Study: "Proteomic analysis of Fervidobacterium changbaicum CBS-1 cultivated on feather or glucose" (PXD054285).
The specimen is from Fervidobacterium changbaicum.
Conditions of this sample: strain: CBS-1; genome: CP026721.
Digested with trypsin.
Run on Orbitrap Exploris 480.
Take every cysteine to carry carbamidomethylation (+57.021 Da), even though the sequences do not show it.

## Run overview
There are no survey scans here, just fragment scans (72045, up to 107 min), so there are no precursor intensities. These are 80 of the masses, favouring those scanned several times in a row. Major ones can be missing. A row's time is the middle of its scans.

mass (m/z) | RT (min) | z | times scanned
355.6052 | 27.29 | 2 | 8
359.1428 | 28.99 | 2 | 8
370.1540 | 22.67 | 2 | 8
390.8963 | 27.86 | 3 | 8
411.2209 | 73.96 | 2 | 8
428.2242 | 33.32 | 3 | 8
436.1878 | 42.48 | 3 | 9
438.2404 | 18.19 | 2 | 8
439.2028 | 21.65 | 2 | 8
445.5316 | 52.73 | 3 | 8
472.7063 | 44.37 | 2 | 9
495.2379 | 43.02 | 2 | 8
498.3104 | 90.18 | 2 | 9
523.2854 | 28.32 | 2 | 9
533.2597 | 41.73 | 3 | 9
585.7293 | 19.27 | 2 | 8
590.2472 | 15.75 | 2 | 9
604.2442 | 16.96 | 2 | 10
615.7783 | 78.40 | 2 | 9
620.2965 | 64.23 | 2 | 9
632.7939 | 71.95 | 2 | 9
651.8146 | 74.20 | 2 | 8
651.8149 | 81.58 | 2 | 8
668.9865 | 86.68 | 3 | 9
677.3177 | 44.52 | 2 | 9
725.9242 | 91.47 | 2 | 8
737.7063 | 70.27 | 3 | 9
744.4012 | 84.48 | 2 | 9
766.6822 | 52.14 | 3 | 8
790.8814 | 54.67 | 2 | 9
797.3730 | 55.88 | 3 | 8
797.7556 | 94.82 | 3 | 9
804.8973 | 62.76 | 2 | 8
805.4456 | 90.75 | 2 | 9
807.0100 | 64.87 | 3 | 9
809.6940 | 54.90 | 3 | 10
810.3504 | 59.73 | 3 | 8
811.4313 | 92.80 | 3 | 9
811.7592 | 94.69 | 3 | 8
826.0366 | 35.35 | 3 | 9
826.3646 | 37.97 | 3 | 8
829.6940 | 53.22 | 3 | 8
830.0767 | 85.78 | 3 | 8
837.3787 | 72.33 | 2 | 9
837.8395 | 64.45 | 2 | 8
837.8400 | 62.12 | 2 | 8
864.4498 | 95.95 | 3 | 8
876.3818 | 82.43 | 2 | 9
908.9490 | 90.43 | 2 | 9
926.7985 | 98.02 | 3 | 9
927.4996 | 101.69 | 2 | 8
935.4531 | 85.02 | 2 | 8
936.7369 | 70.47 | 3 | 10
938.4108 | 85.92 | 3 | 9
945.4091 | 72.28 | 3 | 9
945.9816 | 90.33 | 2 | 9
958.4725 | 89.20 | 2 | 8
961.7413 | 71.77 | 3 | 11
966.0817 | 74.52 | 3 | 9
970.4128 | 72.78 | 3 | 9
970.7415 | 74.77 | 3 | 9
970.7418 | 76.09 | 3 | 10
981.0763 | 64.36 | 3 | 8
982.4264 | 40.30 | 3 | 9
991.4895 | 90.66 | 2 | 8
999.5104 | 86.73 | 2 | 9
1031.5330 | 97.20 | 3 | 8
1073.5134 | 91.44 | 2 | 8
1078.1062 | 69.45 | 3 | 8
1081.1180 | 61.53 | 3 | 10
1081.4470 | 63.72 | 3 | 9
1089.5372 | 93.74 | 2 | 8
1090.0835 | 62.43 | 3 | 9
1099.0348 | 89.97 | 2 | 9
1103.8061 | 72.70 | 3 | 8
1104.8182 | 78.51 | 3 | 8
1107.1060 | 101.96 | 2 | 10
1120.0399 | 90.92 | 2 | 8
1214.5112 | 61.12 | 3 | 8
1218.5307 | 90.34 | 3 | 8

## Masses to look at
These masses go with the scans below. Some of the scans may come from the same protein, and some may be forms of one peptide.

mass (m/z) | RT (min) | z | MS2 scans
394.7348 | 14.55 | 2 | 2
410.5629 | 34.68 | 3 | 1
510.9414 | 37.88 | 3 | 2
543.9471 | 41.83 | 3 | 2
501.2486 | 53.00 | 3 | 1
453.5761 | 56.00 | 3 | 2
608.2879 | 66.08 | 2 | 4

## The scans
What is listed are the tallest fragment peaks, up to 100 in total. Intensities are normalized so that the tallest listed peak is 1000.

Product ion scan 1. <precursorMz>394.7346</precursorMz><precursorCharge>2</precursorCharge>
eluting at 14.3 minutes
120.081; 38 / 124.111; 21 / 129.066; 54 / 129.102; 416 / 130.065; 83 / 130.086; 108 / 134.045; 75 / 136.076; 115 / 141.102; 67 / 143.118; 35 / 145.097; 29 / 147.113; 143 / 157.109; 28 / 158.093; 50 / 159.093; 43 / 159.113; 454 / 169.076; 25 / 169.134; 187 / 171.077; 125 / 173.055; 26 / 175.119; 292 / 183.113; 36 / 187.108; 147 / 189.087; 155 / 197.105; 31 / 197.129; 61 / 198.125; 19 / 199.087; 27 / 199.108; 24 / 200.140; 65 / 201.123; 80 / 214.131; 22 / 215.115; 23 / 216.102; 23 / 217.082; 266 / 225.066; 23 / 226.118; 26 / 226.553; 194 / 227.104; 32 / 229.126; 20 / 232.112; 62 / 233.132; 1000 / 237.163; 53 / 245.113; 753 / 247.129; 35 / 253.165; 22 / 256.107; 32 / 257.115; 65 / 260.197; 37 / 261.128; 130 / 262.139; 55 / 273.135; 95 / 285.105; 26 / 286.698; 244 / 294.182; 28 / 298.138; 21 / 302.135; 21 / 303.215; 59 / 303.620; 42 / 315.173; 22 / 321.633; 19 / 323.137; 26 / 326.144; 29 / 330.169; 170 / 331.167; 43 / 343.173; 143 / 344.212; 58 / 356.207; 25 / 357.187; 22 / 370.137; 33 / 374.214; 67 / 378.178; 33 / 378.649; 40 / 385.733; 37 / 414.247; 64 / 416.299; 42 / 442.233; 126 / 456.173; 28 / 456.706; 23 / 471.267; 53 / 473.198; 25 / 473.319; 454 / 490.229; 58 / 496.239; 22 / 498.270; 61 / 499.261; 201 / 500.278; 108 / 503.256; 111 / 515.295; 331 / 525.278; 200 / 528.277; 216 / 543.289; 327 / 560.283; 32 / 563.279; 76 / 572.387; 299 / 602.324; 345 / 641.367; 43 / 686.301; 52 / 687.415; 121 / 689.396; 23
Fragment annotation:
y1-18: 157.109
y1-17: 158.093
y1: 175.119
a2: 189.087
b2: 217.082
y4^2: 237.163
y5^2: 286.698
b3-18: 298.138
y2: 303.215
y6^2: 344.212
prec-18^2: 385.733
y3: 416.299
y4: 473.319
y5: 572.387
y6: 687.415
Plausible peptides:
#1 TDVGIKR	0.99
Protein: Probable transaldolase (fsa, A0ABX5QTA1)

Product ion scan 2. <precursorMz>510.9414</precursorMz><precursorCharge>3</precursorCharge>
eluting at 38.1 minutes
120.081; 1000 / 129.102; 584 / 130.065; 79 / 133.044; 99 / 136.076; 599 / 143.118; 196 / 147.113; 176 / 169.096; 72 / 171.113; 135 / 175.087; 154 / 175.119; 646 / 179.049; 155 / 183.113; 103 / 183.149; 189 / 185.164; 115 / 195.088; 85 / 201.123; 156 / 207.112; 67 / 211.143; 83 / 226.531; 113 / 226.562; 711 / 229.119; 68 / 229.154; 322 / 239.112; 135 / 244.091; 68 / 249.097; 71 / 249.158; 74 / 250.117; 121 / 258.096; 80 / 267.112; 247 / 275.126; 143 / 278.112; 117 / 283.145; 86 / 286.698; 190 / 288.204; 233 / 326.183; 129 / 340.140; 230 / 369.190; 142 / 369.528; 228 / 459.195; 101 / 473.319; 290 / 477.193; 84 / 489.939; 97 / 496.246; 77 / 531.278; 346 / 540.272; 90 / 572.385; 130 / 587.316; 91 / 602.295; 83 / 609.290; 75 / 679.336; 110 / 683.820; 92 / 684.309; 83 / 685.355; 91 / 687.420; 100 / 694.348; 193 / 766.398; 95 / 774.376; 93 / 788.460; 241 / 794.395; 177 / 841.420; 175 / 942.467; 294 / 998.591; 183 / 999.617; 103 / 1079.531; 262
Against scan 1, the neutral mass is about 742.35 Da heavier. Recurring here: that scan's y1, y4, y5, y5^2 and y6.
Fragment annotation:
F immonium: 120.081
y1: 175.119
b4^2: 267.112
y5^2: 286.698
y4: 473.319
y5: 572.385
y6: 687.420
y7: 788.460
y9: 998.591
Plausible peptides:
#1 M(+15.99)FTHPLTDVGIKR	0.99
Protein: Probable transaldolase (fsa, A0ABX5QTA1)

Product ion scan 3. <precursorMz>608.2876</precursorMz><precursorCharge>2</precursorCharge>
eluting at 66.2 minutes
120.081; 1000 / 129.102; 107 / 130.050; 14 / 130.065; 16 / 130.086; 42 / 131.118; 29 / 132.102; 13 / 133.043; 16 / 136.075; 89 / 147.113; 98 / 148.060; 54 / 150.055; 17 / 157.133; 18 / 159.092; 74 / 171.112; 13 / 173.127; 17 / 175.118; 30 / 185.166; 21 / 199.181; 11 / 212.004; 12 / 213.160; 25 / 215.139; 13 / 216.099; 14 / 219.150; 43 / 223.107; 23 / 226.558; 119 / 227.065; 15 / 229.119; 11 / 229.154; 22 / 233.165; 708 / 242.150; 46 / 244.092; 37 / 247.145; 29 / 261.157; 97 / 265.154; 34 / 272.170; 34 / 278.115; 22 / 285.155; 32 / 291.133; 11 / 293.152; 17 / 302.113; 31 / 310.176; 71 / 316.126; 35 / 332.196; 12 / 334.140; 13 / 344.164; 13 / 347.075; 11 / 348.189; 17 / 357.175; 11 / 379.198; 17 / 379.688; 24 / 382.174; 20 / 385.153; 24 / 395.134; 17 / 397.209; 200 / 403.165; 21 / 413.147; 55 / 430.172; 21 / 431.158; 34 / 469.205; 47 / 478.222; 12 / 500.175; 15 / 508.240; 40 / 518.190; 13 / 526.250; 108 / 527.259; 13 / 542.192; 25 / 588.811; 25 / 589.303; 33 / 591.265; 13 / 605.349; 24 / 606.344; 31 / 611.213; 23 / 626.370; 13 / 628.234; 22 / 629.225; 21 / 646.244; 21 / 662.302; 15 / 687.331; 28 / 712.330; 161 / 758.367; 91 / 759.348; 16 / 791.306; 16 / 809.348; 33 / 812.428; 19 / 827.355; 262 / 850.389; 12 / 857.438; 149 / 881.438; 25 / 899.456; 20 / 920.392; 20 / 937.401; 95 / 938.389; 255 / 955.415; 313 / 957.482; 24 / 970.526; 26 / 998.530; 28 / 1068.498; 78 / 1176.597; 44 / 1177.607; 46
Fragment annotation:
F immonium: 120.081
y1-18: 129.102
y1-17: 130.086
Y immonium: 136.075
y1: 147.113
W immonium: 159.092
int. QD-28: 216.099
a2: 233.165
int. LQ: 242.150
int. QD: 244.092
b2: 261.157
y2-17: 293.152
int. DW: 302.113
y2: 310.176
int. LQD: 357.175
y3-18: 379.198
y3: 397.209
int. DWE-18: 413.147
int. QDW: 430.172
int. DWE: 431.158
y7-18^2: 469.205
y4-18: 508.240
int. DWES: 518.190
y4: 526.250
y5: 712.330
y6-18: 809.348
y6: 827.355
y7-18: 937.401
y7-17: 938.389
y7: 955.415
y8: 1068.498
Plausible peptides:
#1 FLQDWESYK	0.99
Protein: Probable transaldolase (fsa, A0ABX5QTA1)

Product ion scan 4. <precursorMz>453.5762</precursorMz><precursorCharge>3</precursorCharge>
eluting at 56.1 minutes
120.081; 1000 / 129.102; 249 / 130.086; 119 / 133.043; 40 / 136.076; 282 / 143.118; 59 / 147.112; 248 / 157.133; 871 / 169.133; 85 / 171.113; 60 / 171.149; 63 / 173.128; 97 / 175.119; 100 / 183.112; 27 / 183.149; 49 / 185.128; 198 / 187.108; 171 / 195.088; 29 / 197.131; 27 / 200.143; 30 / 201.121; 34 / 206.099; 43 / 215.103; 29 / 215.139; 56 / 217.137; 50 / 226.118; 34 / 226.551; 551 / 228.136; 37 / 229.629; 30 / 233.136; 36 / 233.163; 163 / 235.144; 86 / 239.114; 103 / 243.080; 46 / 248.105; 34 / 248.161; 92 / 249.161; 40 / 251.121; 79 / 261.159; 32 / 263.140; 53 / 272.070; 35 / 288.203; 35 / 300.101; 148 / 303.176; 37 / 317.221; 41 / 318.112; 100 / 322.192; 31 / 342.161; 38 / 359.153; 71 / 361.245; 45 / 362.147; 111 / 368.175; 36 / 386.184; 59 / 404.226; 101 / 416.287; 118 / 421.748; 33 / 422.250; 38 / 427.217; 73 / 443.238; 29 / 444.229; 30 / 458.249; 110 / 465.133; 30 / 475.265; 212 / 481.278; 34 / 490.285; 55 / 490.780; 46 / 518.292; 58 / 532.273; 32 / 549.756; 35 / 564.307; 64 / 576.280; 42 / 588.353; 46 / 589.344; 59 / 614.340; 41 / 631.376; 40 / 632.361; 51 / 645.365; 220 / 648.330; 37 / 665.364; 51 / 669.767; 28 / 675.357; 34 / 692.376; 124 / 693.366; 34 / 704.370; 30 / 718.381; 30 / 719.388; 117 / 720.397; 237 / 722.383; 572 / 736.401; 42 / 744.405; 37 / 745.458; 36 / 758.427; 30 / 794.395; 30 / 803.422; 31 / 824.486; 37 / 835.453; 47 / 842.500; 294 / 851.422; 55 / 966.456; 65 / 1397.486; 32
Fragment annotation:
F immonium: 120.081
y1-18: 129.102
y1-17: 130.086
y1: 147.112
a2: 251.121
y3: 317.221
int. FTH-18: 368.175
int. FTH: 386.184
y4: 416.287
y8^2: 421.748
int. PLTD: 427.217
y9-18^2: 481.278
y9^2: 490.285
y11^2: 614.340
y6: 632.361
y8-18: 824.486
y8: 842.500
Plausible peptides:
#1 MFTHPLTDVGIK	0.99
Protein: Probable transaldolase (fsa, A0ABX5QTA1)

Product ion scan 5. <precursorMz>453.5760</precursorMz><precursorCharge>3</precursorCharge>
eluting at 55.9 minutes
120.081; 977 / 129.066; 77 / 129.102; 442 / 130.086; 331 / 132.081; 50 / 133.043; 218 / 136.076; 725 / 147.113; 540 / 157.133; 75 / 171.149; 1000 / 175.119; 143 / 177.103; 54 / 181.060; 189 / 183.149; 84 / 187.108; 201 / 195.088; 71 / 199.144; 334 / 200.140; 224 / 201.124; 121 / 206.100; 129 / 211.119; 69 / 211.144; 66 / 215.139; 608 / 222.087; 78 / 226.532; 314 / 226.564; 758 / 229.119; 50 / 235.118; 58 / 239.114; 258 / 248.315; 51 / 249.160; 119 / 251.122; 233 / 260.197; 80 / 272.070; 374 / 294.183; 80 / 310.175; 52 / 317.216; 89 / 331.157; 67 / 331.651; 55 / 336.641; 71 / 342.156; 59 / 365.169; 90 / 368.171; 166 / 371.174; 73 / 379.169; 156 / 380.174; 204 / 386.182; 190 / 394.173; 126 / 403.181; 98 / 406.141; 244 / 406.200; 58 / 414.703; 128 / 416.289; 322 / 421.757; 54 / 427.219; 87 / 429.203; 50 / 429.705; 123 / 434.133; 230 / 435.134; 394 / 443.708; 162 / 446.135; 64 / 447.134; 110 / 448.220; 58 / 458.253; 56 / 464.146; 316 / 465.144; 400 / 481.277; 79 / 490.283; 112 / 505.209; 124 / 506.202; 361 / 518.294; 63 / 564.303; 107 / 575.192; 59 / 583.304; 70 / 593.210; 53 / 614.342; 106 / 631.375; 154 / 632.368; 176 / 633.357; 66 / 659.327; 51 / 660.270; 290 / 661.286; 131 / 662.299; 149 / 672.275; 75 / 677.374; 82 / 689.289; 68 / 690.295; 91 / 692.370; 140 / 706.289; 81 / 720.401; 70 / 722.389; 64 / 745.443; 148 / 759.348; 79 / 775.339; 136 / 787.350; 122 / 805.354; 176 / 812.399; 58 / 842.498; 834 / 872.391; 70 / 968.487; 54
Same precursor as scan 4 and at about the same time. The peaks in common include scan 4's y1, y3, y4, y6, y8, y8^2, y9^2 and y11^2.
Fragment annotation:
F immonium: 120.081
y1-18: 129.102
y1-17: 130.086
y1: 147.113
a2: 251.122
y2: 260.197
y3: 317.216
int. FTH-18: 368.171
int. FTH: 386.182
b7^2: 414.703
y4: 416.289
y8^2: 421.757
int. PLTD: 427.219
y9-18^2: 481.277
y9^2: 490.283
int. PLTDVG: 583.304
y11^2: 614.342
y6: 632.368
y7: 745.443
y8: 842.498
Plausible peptides:
#1 MFTHPLTDVGIK	0.99
Protein: Probable transaldolase (fsa, A0ABX5QTA1)

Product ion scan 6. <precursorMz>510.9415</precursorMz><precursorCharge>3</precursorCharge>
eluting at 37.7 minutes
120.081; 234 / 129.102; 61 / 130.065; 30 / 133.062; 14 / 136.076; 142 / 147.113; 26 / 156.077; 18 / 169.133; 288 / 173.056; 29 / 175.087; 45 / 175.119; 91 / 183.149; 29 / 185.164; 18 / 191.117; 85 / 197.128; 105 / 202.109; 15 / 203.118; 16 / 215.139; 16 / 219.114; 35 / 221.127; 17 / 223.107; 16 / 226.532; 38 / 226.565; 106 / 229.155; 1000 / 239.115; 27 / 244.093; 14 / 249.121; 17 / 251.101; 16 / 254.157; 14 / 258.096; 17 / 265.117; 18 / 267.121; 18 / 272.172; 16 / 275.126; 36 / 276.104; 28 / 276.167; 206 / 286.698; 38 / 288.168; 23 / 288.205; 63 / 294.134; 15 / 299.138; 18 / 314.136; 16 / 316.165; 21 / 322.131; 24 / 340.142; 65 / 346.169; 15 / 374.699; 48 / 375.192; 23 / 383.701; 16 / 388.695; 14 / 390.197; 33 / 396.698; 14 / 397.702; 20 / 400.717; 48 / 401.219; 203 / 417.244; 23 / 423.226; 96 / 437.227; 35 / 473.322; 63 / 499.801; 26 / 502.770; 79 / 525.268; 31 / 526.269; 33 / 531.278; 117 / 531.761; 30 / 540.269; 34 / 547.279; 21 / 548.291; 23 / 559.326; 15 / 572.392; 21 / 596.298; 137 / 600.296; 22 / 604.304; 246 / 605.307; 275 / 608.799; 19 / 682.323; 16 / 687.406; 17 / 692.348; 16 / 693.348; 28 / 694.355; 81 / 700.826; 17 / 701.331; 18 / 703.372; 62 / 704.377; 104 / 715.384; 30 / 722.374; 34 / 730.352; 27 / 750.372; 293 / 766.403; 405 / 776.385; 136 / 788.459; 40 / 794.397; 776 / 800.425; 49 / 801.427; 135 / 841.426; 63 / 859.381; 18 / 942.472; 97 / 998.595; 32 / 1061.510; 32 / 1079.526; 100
The same precursor as scan 2 and at about the same time. Shared peaks include that scan's y1, y4, y5, y5^2, y6, y7 and y9.
Fragment annotation:
F immonium: 120.081
y1: 175.119
a2: 267.121
y5^2: 286.698
y4: 473.322
y9^2: 499.801
y10-18^2: 559.326
y5: 572.392
y6: 687.406
y7: 788.459
y9: 998.595
Plausible peptides:
#1 M(+15.99)FTHPLTDVGIKR	0.90
Protein: Probable transaldolase (fsa, A0ABX5QTA1)

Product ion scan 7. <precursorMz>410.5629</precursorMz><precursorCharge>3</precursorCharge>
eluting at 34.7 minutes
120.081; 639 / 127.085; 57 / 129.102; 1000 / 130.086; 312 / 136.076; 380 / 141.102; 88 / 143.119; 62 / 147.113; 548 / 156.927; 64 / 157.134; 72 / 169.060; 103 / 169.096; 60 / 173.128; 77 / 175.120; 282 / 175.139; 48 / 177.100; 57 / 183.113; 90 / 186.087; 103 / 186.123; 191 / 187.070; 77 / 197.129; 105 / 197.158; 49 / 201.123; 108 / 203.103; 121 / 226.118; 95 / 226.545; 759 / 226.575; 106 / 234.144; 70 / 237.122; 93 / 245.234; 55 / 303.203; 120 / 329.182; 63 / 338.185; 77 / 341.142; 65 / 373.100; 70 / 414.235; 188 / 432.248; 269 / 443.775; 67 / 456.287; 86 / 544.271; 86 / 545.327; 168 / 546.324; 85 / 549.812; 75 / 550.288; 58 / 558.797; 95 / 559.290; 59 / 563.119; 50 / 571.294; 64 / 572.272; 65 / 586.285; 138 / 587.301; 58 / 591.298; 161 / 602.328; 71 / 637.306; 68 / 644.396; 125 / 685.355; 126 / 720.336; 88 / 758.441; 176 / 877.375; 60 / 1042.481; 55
Fragment annotation:
y1-18: 129.102
y1-17: 130.086
y1: 147.113
a2: 201.123
y3: 303.203
y4-18: 414.235
y4: 432.248
y8^2: 443.775
y5: 545.327
y10-17^2: 550.288
y10^2: 558.797
b5: 586.285
y6: 644.396
b6: 685.355
y7: 758.441
Plausible peptides:
#1 LDDKNVIEGVK	0.99
Protein: RNA methyltransferase (CBS1_03900, A0ABX5QUN6)

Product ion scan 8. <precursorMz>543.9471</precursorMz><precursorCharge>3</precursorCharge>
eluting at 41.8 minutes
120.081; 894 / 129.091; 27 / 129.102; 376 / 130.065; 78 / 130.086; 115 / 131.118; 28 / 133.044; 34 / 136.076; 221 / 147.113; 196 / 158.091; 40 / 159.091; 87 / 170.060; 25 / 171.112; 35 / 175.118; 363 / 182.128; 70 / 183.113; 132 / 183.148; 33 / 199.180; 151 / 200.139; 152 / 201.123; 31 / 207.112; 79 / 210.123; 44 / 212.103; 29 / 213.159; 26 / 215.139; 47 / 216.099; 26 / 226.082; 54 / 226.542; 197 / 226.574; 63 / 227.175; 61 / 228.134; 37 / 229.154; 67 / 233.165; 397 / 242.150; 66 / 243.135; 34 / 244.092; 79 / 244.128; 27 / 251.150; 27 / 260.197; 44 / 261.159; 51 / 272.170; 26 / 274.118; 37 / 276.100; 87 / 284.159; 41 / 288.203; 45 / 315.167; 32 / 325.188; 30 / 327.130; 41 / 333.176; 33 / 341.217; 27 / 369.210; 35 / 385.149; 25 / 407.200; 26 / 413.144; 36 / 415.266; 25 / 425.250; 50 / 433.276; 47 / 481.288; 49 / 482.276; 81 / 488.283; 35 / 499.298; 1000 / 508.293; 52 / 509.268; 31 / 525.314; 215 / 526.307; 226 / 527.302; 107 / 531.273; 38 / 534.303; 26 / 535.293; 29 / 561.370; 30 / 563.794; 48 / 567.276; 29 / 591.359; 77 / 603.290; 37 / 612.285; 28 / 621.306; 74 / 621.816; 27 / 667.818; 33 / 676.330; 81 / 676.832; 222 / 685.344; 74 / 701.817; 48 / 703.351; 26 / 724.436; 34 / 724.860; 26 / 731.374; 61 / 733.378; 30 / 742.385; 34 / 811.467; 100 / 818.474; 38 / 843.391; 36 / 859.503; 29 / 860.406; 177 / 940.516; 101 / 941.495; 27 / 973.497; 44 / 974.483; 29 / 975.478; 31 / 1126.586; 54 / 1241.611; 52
Relative to scan 3, this peptide measures about 414.26 Da heavier. Shared peaks include scan 3's b2 and y1. Shifted by that mass: scan 3's y2 to 724.436 (y6 here), y3 to 811.467 (y7 here), y4 to 940.516 (y8 here), y5 to 1126.586 (y9 here), y6 to 1241.611 (y10 here).
Fragment annotation:
F immonium: 120.081
y1-18: 129.102
y1-17: 130.086
Y immonium: 136.076
y1: 147.113
W immonium: 159.091
a2: 233.165
b2: 261.159
y4-18: 415.266
y4: 433.276
y5: 561.370
y9^2: 563.794
y10^2: 621.306
y11-18^2: 676.330
y11-17^2: 676.832
y11^2: 685.344
y6: 724.436
y12-17^2: 733.378
y7: 811.467
y8: 940.516
y9: 1126.586
y10: 1241.611
Plausible peptides:
#1 FLQDWESYKASKK	0.99
Protein: Probable transaldolase (fsa, A0ABX5QTA1)

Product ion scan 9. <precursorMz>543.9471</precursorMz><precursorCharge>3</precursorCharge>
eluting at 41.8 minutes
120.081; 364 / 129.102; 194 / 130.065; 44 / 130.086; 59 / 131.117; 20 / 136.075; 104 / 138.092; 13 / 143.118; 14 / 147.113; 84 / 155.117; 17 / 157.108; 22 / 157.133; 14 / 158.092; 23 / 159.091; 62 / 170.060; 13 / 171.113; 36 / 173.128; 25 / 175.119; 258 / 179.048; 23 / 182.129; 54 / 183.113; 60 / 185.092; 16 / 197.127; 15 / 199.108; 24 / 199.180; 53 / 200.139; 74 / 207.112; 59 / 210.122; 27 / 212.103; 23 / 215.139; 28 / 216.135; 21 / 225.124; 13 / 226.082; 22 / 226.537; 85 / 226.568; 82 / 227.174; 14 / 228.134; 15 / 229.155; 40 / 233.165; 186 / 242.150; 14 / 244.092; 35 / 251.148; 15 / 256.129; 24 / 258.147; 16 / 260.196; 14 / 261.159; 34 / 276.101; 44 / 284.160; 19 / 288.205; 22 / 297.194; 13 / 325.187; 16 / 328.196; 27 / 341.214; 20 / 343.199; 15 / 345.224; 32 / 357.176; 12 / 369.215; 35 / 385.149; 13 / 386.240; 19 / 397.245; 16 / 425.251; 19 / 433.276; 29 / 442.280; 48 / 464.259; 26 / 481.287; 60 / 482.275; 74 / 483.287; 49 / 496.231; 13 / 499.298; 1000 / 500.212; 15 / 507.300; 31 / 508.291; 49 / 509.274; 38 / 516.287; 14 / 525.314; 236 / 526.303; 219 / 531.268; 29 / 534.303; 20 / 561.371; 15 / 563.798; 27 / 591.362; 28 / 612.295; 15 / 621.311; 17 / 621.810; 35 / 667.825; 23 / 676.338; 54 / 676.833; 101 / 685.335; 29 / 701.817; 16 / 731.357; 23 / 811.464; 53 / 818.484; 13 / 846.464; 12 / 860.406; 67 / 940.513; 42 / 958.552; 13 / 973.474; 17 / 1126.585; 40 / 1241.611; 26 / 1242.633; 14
The same precursor as scan 8 and at about the same time. The peaks in common include scan 8's y5, y7, y8, y9, y9^2, y10, y10^2 and y11^2.
Fragment annotation:
F immonium: 120.081
y1-18: 129.102
y1-17: 130.086
Y immonium: 136.075
y1: 147.113
W immonium: 159.091
a2: 233.165
b2: 261.159
int. LQD: 357.176
y4: 433.276
y5: 561.371
y9^2: 563.798
y10^2: 621.311
y11-18^2: 676.338
y11-17^2: 676.833
y11^2: 685.335
y7: 811.464
y8: 940.513
y9: 1126.585
y10: 1241.611
Plausible peptides:
#1 FLQDWESYKASKK	0.99
Protein: Probable transaldolase (fsa, A0ABX5QTA1)

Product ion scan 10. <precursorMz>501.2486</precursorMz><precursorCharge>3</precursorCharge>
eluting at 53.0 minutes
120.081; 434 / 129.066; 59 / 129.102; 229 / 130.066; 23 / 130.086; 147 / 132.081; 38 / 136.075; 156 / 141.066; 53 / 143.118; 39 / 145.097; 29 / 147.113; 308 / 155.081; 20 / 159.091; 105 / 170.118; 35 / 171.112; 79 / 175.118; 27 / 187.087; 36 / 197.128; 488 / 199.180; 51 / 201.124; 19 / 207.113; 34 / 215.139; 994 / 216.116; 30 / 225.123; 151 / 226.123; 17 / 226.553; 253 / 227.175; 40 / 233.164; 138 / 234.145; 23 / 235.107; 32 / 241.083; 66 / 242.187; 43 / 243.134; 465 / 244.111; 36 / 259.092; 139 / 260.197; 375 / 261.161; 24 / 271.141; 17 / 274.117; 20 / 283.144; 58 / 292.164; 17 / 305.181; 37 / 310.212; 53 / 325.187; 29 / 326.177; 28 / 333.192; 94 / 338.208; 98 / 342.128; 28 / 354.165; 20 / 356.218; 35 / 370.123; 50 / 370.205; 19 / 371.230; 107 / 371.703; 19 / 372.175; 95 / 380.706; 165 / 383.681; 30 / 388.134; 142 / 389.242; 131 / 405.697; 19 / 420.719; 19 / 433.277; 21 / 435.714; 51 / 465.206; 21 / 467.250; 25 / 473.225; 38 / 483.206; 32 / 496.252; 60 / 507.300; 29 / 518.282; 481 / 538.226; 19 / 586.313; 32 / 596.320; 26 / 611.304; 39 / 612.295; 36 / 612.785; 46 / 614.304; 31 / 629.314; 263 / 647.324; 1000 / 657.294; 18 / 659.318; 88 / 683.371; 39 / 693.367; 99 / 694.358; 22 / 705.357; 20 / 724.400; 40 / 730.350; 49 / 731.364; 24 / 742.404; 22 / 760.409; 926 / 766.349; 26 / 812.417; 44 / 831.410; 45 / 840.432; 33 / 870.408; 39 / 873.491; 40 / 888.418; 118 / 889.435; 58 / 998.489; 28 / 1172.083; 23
Compared with scan 8, the neutral mass is about 128.10 Da lighter. The peaks in common include that scan's b2 and y1. Moved by the same mass: scan 8's y4 to 305.181 (y3 here), y5 to 433.277 (y4 here), y7 to 683.371 (y6 here), y8 to 812.417 (y7 here), y9 to 998.489 (y8 here).
Fragment annotation:
F immonium: 120.081
y1-18: 129.102
y1-17: 130.086
Y immonium: 136.075
y1: 147.113
W immonium: 159.091
a2: 233.164
y2: 234.145
b2: 261.161
y3: 305.181
y4: 433.277
y10-18^2: 612.295
y10-17^2: 612.785
y6: 683.371
y7: 812.417
y8: 998.489
Plausible peptides:
#1 FLQDWESYKASK	0.90
Protein: Probable transaldolase (fsa, A0ABX5QTA1)

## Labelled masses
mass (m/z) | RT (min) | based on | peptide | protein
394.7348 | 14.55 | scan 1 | TDVGIKR | fsa
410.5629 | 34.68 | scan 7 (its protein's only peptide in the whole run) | LDDKNVIEGVK | RNA methyltransferase (A0ABX5QUN6) (rests on one peptide)
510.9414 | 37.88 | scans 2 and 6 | M(+15.99)FTHPLTDVGIKR | fsa
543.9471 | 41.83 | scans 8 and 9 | FLQDWESYKASKK | fsa
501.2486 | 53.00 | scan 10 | FLQDWESYKASK | fsa
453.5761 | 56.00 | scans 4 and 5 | MFTHPLTDVGIK | fsa
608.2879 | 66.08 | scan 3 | FLQDWESYK | fsa

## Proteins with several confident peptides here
- Scans 1, 2, 3, 4, 5, 6, 8, 9 and 10: 6 peptides of Probable transaldolase (fsa, A0ABX5QTA1). These scans cover residues 192-217 of its 217 residues.